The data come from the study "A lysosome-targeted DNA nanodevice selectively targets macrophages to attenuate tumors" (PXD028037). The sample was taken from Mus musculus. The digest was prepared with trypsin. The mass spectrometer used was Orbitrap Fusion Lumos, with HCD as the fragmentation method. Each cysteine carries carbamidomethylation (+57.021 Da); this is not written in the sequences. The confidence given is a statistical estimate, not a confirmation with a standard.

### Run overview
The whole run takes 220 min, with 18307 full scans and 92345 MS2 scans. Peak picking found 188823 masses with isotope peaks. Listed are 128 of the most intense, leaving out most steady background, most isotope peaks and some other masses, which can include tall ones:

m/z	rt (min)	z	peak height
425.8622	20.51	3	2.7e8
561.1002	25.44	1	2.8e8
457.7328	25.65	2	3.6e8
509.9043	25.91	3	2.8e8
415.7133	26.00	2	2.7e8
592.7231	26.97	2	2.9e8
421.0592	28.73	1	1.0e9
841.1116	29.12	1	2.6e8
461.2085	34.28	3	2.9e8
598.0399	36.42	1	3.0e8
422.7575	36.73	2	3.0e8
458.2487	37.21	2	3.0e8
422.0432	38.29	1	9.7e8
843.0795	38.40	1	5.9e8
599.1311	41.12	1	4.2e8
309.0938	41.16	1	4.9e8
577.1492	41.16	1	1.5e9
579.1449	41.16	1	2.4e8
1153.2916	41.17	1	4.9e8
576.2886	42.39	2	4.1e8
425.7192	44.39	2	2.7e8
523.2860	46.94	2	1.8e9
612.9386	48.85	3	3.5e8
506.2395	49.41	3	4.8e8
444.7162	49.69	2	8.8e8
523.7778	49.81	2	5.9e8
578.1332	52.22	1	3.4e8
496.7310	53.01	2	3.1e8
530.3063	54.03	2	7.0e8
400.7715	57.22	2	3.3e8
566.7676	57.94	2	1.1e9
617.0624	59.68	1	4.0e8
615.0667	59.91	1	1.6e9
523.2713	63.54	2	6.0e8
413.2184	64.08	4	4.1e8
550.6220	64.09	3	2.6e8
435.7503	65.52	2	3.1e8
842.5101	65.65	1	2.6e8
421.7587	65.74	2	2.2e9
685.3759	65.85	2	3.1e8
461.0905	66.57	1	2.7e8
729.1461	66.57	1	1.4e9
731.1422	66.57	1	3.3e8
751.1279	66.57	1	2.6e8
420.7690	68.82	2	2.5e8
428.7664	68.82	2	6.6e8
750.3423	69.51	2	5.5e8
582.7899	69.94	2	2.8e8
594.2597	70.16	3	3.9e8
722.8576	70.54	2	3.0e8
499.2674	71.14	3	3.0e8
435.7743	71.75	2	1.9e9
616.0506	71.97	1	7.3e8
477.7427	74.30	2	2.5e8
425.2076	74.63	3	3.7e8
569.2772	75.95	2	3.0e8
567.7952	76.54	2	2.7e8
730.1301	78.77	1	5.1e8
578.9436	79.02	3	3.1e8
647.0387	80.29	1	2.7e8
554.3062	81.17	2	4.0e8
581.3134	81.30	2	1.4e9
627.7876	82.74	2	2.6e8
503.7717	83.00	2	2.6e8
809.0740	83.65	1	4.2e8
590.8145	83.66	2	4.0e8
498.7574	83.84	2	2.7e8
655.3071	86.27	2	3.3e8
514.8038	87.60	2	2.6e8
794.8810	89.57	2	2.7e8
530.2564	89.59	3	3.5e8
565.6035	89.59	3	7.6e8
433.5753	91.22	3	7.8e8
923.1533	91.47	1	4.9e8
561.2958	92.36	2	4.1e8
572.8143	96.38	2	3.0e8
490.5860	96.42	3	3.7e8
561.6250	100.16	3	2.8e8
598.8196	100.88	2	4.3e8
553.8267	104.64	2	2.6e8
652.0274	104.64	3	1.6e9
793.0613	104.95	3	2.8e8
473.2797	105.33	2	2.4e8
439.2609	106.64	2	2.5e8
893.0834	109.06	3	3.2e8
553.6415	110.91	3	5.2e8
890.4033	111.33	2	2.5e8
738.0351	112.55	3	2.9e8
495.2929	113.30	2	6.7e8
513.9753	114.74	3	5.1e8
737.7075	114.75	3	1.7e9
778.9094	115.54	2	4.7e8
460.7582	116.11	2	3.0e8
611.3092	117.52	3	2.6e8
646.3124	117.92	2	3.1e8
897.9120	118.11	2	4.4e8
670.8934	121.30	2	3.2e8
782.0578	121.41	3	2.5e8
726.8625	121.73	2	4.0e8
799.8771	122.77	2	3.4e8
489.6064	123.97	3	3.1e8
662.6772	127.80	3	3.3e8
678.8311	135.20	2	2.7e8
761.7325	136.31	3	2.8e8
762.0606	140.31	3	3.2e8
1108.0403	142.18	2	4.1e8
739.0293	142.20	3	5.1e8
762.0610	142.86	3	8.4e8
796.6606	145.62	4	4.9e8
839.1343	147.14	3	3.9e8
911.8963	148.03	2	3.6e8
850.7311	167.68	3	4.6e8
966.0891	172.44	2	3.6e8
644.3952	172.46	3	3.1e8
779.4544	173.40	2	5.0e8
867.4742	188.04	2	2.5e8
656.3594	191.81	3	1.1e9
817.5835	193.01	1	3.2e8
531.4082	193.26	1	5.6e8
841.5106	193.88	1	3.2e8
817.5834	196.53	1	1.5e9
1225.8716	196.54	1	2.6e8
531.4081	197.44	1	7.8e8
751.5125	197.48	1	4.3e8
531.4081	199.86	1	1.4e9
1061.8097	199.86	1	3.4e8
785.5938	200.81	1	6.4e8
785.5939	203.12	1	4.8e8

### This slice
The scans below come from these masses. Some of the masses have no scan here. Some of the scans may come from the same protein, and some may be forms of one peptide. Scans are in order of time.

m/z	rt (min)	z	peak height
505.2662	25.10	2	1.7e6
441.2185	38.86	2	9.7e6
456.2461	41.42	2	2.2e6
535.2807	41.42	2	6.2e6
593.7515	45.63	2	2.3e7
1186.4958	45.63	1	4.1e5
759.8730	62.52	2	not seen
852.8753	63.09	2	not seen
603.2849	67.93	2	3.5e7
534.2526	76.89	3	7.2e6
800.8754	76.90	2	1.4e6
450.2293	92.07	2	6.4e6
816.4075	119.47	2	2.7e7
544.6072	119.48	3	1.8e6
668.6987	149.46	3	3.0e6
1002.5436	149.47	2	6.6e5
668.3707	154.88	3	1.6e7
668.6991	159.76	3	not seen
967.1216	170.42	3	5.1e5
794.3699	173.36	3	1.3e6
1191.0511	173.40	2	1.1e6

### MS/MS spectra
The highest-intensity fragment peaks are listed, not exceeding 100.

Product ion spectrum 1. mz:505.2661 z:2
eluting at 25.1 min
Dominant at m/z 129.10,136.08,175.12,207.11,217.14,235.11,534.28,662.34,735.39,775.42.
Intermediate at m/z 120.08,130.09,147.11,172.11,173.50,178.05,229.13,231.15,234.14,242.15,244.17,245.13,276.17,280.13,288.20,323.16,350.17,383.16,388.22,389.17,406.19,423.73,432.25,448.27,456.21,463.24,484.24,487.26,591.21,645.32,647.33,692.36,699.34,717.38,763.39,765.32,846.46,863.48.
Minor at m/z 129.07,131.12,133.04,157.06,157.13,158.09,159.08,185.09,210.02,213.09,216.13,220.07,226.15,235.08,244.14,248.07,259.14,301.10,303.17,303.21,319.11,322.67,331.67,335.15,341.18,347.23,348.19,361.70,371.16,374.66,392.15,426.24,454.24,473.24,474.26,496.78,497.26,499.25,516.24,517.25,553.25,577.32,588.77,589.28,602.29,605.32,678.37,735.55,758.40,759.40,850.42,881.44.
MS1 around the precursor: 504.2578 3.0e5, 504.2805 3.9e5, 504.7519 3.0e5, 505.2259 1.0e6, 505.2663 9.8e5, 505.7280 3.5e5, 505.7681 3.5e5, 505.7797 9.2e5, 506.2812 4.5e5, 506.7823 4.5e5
Identified fragments: y1-H2O at 129.10; y1-NH3 at 130.09; imm C(cam) at 133.04; imm Y at 136.08; y1 at 147.11; a2 at 207.11; b2 at 235.11; y2 at 303.21; y5-NH3^2 at 323.16; y5^2 at 331.67; b3 at 348.19; y6^2 at 388.22; y7^2 at 423.73; y3 at 463.24; int. QACR at 516.24; y4 at 534.28; y5-NH3 at 645.32; y5 at 662.34; y6-NH3 at 758.40; y6 at 775.42; y7 at 846.46
Peptide call: YALQACRK
Assignment confidence: firm
Could also be: none close
Probably mixed in: FKGTETISK (2+, m/z 505.78): y2 at 234.14; b2 at 276.17; y3 at 347.23; y4 at 448.27; y5 at 577.32; y6 at 678.37; y7 at 735.39; y8 at 863.48

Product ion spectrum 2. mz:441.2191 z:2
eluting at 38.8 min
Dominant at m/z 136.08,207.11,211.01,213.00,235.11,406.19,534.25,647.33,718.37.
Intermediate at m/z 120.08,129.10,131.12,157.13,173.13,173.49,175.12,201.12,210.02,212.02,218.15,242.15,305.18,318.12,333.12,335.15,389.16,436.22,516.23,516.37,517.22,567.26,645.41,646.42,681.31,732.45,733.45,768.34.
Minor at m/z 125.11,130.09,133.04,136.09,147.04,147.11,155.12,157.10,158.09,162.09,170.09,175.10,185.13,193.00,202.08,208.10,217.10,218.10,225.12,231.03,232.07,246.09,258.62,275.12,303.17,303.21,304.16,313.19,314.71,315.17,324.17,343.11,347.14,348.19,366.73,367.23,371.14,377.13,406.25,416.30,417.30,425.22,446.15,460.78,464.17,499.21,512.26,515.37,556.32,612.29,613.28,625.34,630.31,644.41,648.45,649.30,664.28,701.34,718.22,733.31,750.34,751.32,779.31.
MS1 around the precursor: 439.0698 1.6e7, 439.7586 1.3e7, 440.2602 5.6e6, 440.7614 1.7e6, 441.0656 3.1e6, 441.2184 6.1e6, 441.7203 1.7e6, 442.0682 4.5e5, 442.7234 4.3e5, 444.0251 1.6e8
Relative to scan 1, this peptide measures about 128.09 Da lighter. The peaks in common include scan 1's b2 and b3. Shifted by that mass: that scan's y2 to 175.12 (y1 here), y3 to 335.15 (y2 here), y4 to 406.19 (y3 here), y5 to 534.25 (y4 here), y6 to 647.33 (y5 here).
Identified fragments: imm C(cam) at 133.04; imm Y at 136.08; int. AL-CO at 157.13; y1-NH3 at 158.09; y1 at 175.12; int. AL at 185.13; a2 at 207.11; b2-H2O at 217.10; int. AC at 232.07; b2 at 235.11; int. LQ at 242.15; int. ALQ at 313.19; y2-NH3 at 318.12; y5^2 at 324.17; y2 at 335.15; b3 at 348.19; y3-NH3 at 389.16; y3 at 406.19; y4-H2O at 516.23; y4-NH3 at 517.22; y4 at 534.25; y5-NH3 at 630.31; y5 at 647.33; y6-NH3 at 701.34; y6 at 718.37
Peptide call: YALQACR
Assignment confidence: firm
Could also be: none close

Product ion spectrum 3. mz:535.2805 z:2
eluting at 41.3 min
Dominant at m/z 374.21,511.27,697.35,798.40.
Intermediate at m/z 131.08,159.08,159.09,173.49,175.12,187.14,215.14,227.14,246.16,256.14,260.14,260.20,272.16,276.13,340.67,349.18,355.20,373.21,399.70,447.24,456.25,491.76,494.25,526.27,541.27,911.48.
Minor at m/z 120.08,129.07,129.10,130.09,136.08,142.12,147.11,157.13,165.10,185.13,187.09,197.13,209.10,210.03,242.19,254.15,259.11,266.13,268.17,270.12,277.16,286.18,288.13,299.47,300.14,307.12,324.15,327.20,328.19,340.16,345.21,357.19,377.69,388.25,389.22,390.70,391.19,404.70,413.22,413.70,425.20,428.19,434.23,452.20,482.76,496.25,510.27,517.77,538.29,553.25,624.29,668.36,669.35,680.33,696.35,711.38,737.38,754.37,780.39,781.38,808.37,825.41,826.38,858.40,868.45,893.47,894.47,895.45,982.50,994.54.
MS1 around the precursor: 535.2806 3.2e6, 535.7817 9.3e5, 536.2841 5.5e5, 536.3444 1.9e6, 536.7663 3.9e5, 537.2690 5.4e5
Identified fragments: a2 at 131.08; int. AL-CO at 157.13; b2 at 159.08; imm W at 159.09; y1 at 175.12; int. AL at 185.13; int. LT-CO at 187.14; int. LT-H2O at 197.13; int. LT at 215.14; y2 at 246.16; b3-H2O at 254.15; y4^2 at 256.14; int. TW-CO at 260.14; int. HQ at 266.13; int. ALT-H2O at 268.17; int. TW-H2O at 270.12; b3 at 272.16; int. ALT at 286.18; int. TW at 288.13; int. WH at 324.15; y5-NH3^2 at 340.67; a4 at 345.21; y5^2 at 349.18; b4-H2O at 355.20; y3-NH3 at 357.19; b4 at 373.21; y3 at 374.21; y6-H2O^2 at 390.70; y6-NH3^2 at 391.19; y6^2 at 399.70; int. TWH at 425.20; y7-H2O^2 at 447.24; int. WHQ at 452.20; y7^2 at 456.25; y8-H2O^2 at 482.76; y8^2 at 491.76; y4-NH3 at 494.25; y4 at 511.27; precursor-H2O^2 at 526.27; b5-H2O at 541.27; int. TWHQ at 553.25; y5-NH3 at 680.33; b6 at 696.35; y5 at 697.35; y6-H2O at 780.39; y6-NH3 at 781.38; y6 at 798.40; y7-H2O at 893.47; y7 at 911.48
Peptide call: SALTWHQAR
Assignment confidence: firm
Could also be: none close

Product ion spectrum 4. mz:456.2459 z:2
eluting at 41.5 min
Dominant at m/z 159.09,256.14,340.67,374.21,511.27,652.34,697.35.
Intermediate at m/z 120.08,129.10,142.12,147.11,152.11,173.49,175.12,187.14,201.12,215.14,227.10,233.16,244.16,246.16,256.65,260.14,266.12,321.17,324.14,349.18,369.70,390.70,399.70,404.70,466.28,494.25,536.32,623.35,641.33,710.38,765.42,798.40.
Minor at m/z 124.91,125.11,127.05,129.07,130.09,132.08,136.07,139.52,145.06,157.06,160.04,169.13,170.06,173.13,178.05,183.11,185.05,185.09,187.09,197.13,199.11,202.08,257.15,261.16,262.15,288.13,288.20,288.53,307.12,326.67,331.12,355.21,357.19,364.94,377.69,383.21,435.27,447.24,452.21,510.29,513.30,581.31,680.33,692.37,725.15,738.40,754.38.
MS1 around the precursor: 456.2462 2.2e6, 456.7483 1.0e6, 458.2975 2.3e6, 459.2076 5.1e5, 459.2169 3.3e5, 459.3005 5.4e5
Relative to scan 3, the neutral mass is about 158.07 Da lighter. The two peak together, so the shorter may have broken off the longer in the ion source. The peaks in common include scan 3's y2, y3, y4, y4^2, y5, y5^2, y6 and y6^2. Moved by the same mass: scan 3's b4 to 215.14 (b2 here).
Identified fragments: imm W at 159.09; y1 at 175.12; a2 at 187.14; b2-H2O at 197.13; b2 at 215.14; y2 at 246.16; y4^2 at 256.14; int. TW-CO at 260.14; int. HQ at 266.12; int. TW at 288.13; int. WH at 324.14; y5-NH3^2 at 340.67; y5^2 at 349.18; y3-NH3 at 357.19; y3 at 374.21; b3-H2O at 383.21; y6-H2O^2 at 390.70; y6^2 at 399.70; precursor-H2O^2 at 447.24; int. WHQ at 452.21; y4-NH3 at 494.25; y4 at 511.27; y5-NH3 at 680.33; y5 at 697.35; y6 at 798.40
Peptide call: LTWHQAR
Assignment confidence: firm
Could also be: none close

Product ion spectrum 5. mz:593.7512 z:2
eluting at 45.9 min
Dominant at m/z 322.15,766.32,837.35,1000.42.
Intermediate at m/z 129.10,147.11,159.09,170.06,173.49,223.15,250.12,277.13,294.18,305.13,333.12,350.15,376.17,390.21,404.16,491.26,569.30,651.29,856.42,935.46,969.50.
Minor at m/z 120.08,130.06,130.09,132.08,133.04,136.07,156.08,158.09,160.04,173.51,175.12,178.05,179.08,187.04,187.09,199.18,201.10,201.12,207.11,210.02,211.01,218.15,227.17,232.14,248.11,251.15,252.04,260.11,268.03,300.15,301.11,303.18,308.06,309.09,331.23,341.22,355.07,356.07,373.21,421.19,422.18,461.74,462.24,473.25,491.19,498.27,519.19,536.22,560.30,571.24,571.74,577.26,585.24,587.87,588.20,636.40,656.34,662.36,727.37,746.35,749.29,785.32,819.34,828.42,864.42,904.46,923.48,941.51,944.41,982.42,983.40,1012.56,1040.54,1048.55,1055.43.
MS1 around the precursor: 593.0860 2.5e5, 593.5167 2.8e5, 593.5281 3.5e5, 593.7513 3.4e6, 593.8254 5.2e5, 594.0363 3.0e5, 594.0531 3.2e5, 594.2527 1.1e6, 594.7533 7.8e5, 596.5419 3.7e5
Identified fragments: imm C(cam) at 133.04; imm Y at 136.07; y1-NH3 at 158.09; imm W at 159.09; y1 at 175.12; y2 at 232.14; y3 at 303.18; a2 at 322.15; b2 at 350.15; y4 at 390.21; b3 at 421.19; y5-H2O at 473.25; y5 at 491.26; b4 at 536.22; precursor-NH3^2 at 585.24; y6 at 651.29; y7-NH3 at 749.29; y7 at 766.32; y8-H2O at 819.34; y8 at 837.35; y9 at 1000.42
Peptide call: WYADCTSAGR
Assignment confidence: firm
Could also be: none close

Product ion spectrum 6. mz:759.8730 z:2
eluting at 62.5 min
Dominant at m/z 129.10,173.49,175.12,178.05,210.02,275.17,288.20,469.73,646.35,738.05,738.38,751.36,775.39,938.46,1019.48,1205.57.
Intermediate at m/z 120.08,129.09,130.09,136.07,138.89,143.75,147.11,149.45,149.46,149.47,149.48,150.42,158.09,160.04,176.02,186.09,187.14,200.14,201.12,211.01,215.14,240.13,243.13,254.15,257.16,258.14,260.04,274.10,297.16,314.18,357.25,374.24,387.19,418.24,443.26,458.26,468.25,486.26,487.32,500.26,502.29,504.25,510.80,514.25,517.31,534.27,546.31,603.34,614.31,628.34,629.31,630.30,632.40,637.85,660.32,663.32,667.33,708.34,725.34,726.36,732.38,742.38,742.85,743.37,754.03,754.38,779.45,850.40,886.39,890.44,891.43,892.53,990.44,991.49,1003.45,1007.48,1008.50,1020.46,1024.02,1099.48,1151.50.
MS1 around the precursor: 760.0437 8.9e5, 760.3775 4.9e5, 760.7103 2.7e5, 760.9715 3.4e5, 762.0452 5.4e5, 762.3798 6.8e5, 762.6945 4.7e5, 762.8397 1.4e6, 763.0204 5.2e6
Identified fragments: y1-H2O at 129.10; y1-NH3 at 130.09; y1 at 147.11; a2 at 158.09; b2 at 186.09; y2-H2O at 257.16; y2-NH3 at 258.14; y2 at 275.17; b3-NH3 at 297.16; b3 at 314.18; y3 at 374.24; b4 at 500.26; y4 at 534.27; b5 at 629.31; y5 at 663.32; y10^2 at 667.33; b6-H2O at 725.34; precursor-NH3^2 at 751.36; y7 at 890.44; y8 at 1019.48; y9 at 1205.57
Peptide call: NAKWENLECVQK
Assignment confidence: firm
Could also be: none close

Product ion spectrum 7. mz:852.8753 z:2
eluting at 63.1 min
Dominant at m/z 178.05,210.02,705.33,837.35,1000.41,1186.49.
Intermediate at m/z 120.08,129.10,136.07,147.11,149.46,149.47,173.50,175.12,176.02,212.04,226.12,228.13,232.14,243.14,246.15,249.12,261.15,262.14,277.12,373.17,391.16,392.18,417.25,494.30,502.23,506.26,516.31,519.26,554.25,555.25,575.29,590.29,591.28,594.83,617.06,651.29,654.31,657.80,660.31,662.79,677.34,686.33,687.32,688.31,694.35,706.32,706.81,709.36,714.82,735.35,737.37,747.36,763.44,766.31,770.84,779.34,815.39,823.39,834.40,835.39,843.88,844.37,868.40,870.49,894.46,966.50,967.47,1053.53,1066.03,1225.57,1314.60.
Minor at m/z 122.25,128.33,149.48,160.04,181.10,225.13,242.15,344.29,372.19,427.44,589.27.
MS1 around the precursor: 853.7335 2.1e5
Compared with scan 5, this peptide measures about 518.25 Da heavier. The peaks in common include scan 5's y1, y2, y6, y7, y8 and y9. Moved by the same mass: that scan's b2 to 868.40 (b6 here).
Identified fragments: imm F at 120.08; imm Y at 136.07; y1 at 175.12; y2 at 232.14; int. NK at 243.14; a2 at 249.12; b2 at 277.12; b3 at 391.16; b4-NH3 at 502.23; b4 at 519.26; y6 at 651.29; y11^2 at 657.80; a5 at 677.34; b5-H2O at 687.32; b5-NH3 at 688.31; b5 at 705.33; y12^2 at 714.82; y7 at 766.31; y13^2 at 779.34; y8 at 837.35; b6 at 868.40; y9 at 1000.41; y10 at 1186.49
Peptide call: FENKWYADCTSAGR
Assignment confidence: firm
Could also be: none close

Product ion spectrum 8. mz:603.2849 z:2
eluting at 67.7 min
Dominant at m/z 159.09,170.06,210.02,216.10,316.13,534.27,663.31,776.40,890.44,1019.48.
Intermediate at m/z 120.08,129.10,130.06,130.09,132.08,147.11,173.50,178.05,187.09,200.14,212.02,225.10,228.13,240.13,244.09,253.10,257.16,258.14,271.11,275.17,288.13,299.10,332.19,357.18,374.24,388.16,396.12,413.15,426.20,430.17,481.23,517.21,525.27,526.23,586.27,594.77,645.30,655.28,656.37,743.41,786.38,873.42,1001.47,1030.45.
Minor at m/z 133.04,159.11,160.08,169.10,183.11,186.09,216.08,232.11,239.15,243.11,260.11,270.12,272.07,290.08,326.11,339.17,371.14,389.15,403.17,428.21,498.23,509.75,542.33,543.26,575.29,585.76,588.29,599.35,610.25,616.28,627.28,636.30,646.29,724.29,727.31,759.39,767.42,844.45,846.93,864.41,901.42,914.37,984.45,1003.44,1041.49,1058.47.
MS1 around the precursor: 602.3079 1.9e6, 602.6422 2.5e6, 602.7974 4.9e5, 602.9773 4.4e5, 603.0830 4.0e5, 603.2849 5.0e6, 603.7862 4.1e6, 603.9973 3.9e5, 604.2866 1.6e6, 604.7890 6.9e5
Relative to scan 6, this peptide measures about 313.18 Da lighter. The peaks in common include scan 6's y1, y2, y3, y4, y5, y7 and y8. Shifted by that mass: that scan's b5 to 316.13 (b2 here).
Identified fragments: y1-H2O at 129.10; y1-NH3 at 130.09; imm C(cam) at 133.04; y1 at 147.11; imm W at 159.09; int. CV-CO at 232.11; int. EN at 244.09; y2-H2O at 257.16; y2-NH3 at 258.14; int. CV at 260.11; int. EC-H2O at 272.07; y2 at 275.17; a2 at 288.13; int. EC at 290.08; b2 at 316.13; int. ECV-H2O at 371.14; y3 at 374.24; int. CVQ at 388.16; int. ECV at 389.15; int. LEC at 403.17; b3-NH3 at 413.15; b3 at 430.17; int. NLEC at 517.21; b4-NH3 at 526.23; y4 at 534.27; b4 at 543.26; precursor-NH3^2 at 594.77; y5-H2O at 645.30; y5-NH3 at 646.29; b5-NH3 at 655.28; y5 at 663.31; y6 at 776.40; y7-NH3 at 873.42; y7 at 890.44; b7-NH3 at 914.37; y8-H2O at 1001.47; y8 at 1019.48
Peptide call: WENLECVQK
Assignment confidence: firm
Could also be: none close
Probably mixed in: LNEAKEEFTSGGPLGQK (3+, m/z 602.31): b2 at 228.13; y3 at 332.19; b3 at 357.18; b4 at 428.21; y5 at 542.33; y6 at 599.35; y7 at 656.37; y8 at 743.41; y9 at 844.45

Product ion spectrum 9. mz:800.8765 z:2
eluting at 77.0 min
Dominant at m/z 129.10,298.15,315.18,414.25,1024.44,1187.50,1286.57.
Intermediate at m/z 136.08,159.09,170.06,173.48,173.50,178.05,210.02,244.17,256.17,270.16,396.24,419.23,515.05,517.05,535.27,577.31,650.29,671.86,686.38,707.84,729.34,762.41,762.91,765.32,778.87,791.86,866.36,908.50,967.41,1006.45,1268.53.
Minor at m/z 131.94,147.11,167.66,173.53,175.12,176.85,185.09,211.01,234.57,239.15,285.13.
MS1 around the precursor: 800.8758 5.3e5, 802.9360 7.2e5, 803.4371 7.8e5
Identified fragments: imm Y at 136.08; imm W at 159.09; y1 at 175.12; b2-NH3 at 298.15; b2 at 315.18; b3-H2O at 396.24; b3 at 414.25; y4 at 535.27; b4 at 577.31; y5 at 650.29; y12^2 at 707.84; y6 at 765.32; precursor-H2O^2 at 791.86; y7 at 866.36; y8 at 967.41; y9 at 1024.44; y10 at 1187.50; y11 at 1286.57
Peptide call: WKVYGTTDDLCSR
Assignment confidence: firm
Could also be: none close

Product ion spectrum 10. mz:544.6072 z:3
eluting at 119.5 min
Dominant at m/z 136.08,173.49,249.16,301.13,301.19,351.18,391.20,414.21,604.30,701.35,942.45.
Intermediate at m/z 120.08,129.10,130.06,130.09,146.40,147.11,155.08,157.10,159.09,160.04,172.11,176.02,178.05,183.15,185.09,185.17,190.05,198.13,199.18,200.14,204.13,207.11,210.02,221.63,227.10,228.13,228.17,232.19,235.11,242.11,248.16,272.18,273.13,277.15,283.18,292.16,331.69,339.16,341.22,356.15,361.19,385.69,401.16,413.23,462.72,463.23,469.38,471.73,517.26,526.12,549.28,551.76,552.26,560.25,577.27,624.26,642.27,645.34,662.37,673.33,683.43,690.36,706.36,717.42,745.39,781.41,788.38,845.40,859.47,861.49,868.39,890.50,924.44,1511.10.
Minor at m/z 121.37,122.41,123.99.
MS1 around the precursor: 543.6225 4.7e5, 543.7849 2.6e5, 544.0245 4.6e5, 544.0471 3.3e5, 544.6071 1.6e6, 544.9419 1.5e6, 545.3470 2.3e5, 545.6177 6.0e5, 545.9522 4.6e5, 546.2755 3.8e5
Identified fragments: y1-H2O at 129.10; y1-NH3 at 130.09; imm Y at 136.08; y1 at 147.11; int. PG at 155.08; int. SP-CO at 157.10; imm W at 159.09; int. SP at 185.09; int. LN-CO at 200.14; y2 at 204.13; int. EP at 227.10; int. LN at 228.13; int. PGS at 242.11; a2 at 249.16; int. NW-CO at 273.13; b2 at 277.15; y3-H2O at 283.18; int. NW at 301.13; y3 at 301.19; y7^2 at 351.18; y8-H2O^2 at 385.69; b3 at 391.20; int. LNW at 414.21; y10-H2O^2 at 462.72; y10^2 at 471.73; y5 at 517.26; a4 at 549.28; b4-NH3 at 560.25; b4 at 577.27; y6 at 604.30; a5 at 662.37; b5-NH3 at 673.33; b5 at 690.36; y7 at 701.35; y8 at 788.38; y9 at 845.40; y10-H2O at 924.44; y10 at 942.45
Peptide call: YLNWLPGSPSSEPGK
Assignment confidence: firm
Could also be: none close

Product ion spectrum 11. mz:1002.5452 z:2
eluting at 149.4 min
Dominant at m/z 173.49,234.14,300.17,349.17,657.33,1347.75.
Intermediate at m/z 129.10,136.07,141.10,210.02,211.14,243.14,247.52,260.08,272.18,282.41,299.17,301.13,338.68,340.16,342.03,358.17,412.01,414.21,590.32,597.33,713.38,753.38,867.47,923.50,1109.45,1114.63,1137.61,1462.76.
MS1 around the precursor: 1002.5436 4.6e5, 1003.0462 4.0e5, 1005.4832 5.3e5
Identified fragments: y1-H2O at 129.10; imm Y at 136.07; int. PL at 211.14; y2 at 234.14; int. NK at 243.14; a2 at 272.18; b2 at 300.17; int. WN at 301.13; y3 at 349.17; int. NKD at 358.17; b3 at 414.21; y5 at 590.32; b5 at 657.33; y6 at 753.38; b7 at 867.47; y10 at 1137.61; y12 at 1347.75; y13 at 1462.76
Peptide call: LWNKDPLTGILYQIN[Deamidated]SK
Assignment confidence: firm
Could also be: none close

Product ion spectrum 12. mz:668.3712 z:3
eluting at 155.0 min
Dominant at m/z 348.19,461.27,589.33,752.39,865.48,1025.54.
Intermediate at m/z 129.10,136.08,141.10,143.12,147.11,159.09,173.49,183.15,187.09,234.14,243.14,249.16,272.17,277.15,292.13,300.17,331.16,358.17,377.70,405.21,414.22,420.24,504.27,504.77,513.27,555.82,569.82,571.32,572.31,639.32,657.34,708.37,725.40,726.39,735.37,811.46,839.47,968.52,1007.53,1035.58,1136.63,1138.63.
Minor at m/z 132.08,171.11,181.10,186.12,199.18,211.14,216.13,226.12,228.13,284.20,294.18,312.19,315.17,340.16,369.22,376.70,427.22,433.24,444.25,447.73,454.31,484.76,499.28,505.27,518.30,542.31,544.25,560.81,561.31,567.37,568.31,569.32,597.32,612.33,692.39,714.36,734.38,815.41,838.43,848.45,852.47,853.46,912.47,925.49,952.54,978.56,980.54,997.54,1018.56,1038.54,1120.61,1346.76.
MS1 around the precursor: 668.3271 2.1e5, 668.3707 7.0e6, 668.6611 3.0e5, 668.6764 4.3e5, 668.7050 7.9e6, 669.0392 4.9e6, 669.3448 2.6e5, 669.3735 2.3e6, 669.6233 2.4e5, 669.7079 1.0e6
Relative to scan 11, the neutral mass is about 0.98 Da lighter. Recurring here: scan 11's b2, b3, b5 and y2. Moved by the same mass: that scan's y3 to 348.19, y5 to 589.33, y6 to 752.39, y10 to 1136.63, y12 to 1346.76.
Identified fragments: y1-H2O at 129.10; imm Y at 136.08; int. GI-CO at 143.12; y1 at 147.11; imm W at 159.09; int. GI at 171.11; int. PL-CO at 183.15; int. PL at 211.14; y2-H2O at 216.13; int. IN at 228.13; y2 at 234.14; int. NK at 243.14; int. LY-CO at 249.16; a2 at 272.17; int. LY at 277.15; int. GIL at 284.20; int. YQ at 292.13; int. PLT-H2O at 294.18; b2 at 300.17; int. PLT at 312.19; int. INS at 315.17; y3-NH3 at 331.16; y3 at 348.19; int. NKD at 358.17; y6^2 at 376.70; b6^2 at 377.70; int. LYQ at 405.21; b3 at 414.22; int. DPLT at 427.22; y7^2 at 433.24; y4-NH3 at 444.25; y4 at 461.27; b8^2 at 484.76; b9-H2O^2 at 504.27; b9-H2O^2 iso1 at 504.77; b9^2 at 513.27; y9^2 at 518.30; b4 at 542.31; int. WNKD at 544.25; b10-H2O^2 at 560.81; b10-H2O^2 iso1 at 561.31; b10^2 at 569.82; y5-H2O at 571.32; y5-NH3 at 572.31; y5 at 589.33; b5-H2O at 639.32; b5 at 657.34; y6-H2O at 734.38; y6-NH3 at 735.37; y6 at 752.39; y7-NH3 at 848.45; y15^2 at 852.47; y7 at 865.48; b8 at 968.52; y8 at 978.56; b9-H2O at 1007.53; y9-NH3 at 1018.56; b9 at 1025.54; y9 at 1035.58; b10-H2O at 1120.61; y10 at 1136.63; b10 at 1138.63; y12 at 1346.76
Peptide call: LWNKDPLTGILYQINSK
Assignment confidence: firm
Could also be: none close

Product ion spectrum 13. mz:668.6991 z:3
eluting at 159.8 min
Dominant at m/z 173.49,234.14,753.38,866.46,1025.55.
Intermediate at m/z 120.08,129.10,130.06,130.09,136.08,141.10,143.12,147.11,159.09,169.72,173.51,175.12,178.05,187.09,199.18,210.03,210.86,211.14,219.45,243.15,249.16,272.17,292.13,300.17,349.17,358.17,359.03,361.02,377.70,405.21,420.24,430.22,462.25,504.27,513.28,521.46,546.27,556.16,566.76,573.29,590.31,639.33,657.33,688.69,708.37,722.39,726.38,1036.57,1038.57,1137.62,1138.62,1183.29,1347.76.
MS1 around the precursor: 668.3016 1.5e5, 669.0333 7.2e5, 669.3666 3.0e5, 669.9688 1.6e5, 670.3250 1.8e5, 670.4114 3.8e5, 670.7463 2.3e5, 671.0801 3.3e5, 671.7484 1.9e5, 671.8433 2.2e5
Same neutral mass as scan 11, in a different charge state, but 10 min later. Shared peaks include that scan's b2, b5, y2, y3, y5, y6, y10 and y12.
Identified fragments: y1-H2O at 129.10; y1-NH3 at 130.09; imm Y at 136.08; y1 at 147.11; imm W at 159.09; int. PL at 211.14; y2 at 234.14; int. NK at 243.15; a2 at 272.17; int. YQ at 292.13; b2 at 300.17; y3 at 349.17; int. NKD at 358.17; b6^2 at 377.70; int. LYQ at 405.21; y4 at 462.25; b9-H2O^2 at 504.27; b9^2 at 513.28; y5-NH3 at 573.29; y5 at 590.31; b5-H2O at 639.33; b5 at 657.33; y6 at 753.38; y7 at 866.46; b9 at 1025.55; y9 at 1036.57; y10 at 1137.62; b10 at 1138.62; y12 at 1347.76
Peptide call: LWNKDPLTGILYQIN[Deamidated]SK
Assignment confidence: firm
Could also be: none close

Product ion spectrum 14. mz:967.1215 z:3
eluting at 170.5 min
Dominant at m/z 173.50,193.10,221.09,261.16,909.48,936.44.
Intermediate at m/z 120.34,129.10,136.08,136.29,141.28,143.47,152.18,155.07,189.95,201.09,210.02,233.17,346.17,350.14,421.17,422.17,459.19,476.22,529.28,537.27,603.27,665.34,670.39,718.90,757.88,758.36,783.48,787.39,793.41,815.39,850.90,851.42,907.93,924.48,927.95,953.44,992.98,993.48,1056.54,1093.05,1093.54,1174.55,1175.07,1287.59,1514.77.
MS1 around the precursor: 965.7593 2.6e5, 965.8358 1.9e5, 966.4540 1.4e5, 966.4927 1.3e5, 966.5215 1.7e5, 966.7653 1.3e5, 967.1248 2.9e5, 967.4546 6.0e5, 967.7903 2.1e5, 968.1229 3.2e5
Identified fragments: y1-H2O at 129.10; imm Y at 136.08; a2 at 193.10; int. EA at 201.09; b2 at 221.09; y2 at 261.16; b3 at 350.14; b4 at 421.17; y4 at 537.27; y13^2 at 757.88; y14^2 at 815.39; y15^2 at 850.90; y16^2 at 907.93; y7 at 909.48; y17^2 at 936.44; y18^2 at 992.98; y18^2 iso1 at 993.48; y8 at 1056.54; y20^2 at 1093.05; y20^2 iso1 at 1093.54; y21^2 at 1174.55; y10 at 1287.59; y13 at 1514.77
Peptide call: GYEAMYSLLGNAN[Deamidated]GAVCAFPFKFENK
Assignment confidence: good
Could also be: none close

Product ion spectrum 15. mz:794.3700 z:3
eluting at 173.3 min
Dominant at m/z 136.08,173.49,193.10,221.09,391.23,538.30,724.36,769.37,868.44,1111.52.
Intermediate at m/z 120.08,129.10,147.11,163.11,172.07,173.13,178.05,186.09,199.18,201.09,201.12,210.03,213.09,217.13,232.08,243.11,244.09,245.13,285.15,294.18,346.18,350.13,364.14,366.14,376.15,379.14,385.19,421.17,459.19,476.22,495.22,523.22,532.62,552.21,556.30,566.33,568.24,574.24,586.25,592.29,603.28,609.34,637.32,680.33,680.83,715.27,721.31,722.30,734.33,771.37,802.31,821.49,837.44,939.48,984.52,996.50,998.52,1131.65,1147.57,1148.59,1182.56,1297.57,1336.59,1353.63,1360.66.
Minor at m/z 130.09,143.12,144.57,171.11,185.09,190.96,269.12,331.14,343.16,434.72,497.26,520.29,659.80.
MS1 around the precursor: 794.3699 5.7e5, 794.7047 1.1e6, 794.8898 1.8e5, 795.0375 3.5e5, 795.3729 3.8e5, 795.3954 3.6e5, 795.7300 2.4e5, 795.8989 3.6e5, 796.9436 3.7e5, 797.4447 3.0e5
Compared with scan 14, the neutral mass is about 518.25 Da lighter. Recurring here: that scan's b2, b3 and b4. Shifted by that mass: scan 14's y7 to 391.23 (y3 here), y13 to 996.50 (y9 here).
Identified fragments: imm F at 120.08; y1-H2O at 129.10; y1-NH3 at 130.09; imm Y at 136.08; int. LG-CO at 143.12; y1 at 147.11; int. LG at 171.11; int. GN at 172.07; int. SL-CO at 173.13; int. NA at 186.09; a2 at 193.10; int. EA at 201.09; int. SL at 201.12; int. FP-CO at 217.13; b2 at 221.09; int. CA at 232.08; int. GNA at 243.11; int. AN[Deamidated]G at 244.09; int. FP at 245.13; int. LGN at 285.15; y2 at 294.18; int. AVC at 331.14; b3 at 350.13; int. CAF at 379.14; y6^2 at 385.19; y3 at 391.23; b4 at 421.17; y7^2 at 434.72; y4-H2O at 520.29; y4 at 538.30; b5 at 552.21; y5 at 609.34; b6 at 715.27; y6 at 769.37; b7 at 802.31; y7 at 868.44; y8 at 939.48; y9 at 996.50; y10 at 1111.52; y11 at 1182.56; y13-NH3 at 1336.59; y13 at 1353.63
Peptide call: GYEAMYSLLGNAN[Deamidated]GAVCAFPFK
Assignment confidence: firm
Could also be: none close

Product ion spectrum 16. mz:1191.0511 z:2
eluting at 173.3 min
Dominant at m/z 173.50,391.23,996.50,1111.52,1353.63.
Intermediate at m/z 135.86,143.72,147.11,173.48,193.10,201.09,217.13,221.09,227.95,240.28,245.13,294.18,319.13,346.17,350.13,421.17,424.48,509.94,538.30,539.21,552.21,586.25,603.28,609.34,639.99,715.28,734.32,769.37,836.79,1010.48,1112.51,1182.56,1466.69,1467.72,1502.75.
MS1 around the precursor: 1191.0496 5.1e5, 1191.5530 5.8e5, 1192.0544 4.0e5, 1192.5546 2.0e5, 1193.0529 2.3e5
Same neutral mass as scan 15, in a different charge state and at about the same time. Recurring here: that scan's y3, y4, y5, y6, y9, y10, y11 and y13.
Identified fragments: y1 at 147.11; a2 at 193.10; int. EA at 201.09; int. FP-CO at 217.13; b2 at 221.09; int. FP at 245.13; y2 at 294.18; b3 at 350.13; y3 at 391.23; b4 at 421.17; y4 at 538.30; b5 at 552.21; y5 at 609.34; b6 at 715.28; y6 at 769.37; y9 at 996.50; y10 at 1111.52; y11 at 1182.56; y13 at 1353.63; y14 at 1466.69
Peptide call: GYEAMYSLLGNAN[Deamidated]GAVCAFPFK
Assignment confidence: firm
Could also be: none close

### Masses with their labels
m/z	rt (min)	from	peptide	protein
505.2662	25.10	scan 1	YALQACRK	Mrc1
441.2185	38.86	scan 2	YALQACR	Mrc1
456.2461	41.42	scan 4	LTWHQAR	Mrc1
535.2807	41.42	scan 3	SALTWHQAR	Mrc1
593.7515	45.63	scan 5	WYADCTSAGR	Mrc1
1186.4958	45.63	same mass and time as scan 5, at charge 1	WYADCTSAGR	Mrc1
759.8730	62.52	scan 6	NAKWENLECVQK	Mrc1
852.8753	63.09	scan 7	FENKWYADCTSAGR	Mrc1
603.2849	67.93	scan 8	WENLECVQK	Mrc1
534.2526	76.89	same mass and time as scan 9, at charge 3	WKVYGTTDDLCSR	Mrc1
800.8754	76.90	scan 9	WKVYGTTDDLCSR	Mrc1
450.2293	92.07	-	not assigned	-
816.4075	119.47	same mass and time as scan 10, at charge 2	YLNWLPGSPSSEPGK	Mrc1
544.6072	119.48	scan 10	YLNWLPGSPSSEPGK	Mrc1
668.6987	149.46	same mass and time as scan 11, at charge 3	LWNKDPLTGILYQIN[Deamidated]SK	Mrc1
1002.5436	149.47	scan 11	LWNKDPLTGILYQIN[Deamidated]SK	Mrc1
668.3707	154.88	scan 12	LWNKDPLTGILYQINSK	Mrc1
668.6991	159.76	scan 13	LWNKDPLTGILYQIN[Deamidated]SK	Mrc1
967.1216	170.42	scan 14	GYEAMYSLLGNAN[Deamidated]GAVCAFPFKFENK	Mrc1
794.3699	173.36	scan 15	GYEAMYSLLGNAN[Deamidated]GAVCAFPFK	Mrc1
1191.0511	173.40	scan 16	GYEAMYSLLGNAN[Deamidated]GAVCAFPFK	Mrc1

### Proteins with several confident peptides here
- Scans 1, 2, 3, 4, 5, 6, 7, 8, 9, 10, 11, 12, 13, 14, 15 and 16: 13 peptides of Macrophage mannose receptor 1 (Mrc1, Q61830). These scans cover residues 139-187, 219-244, 300-314, 324-335 and 386-393 of its 1456 residues.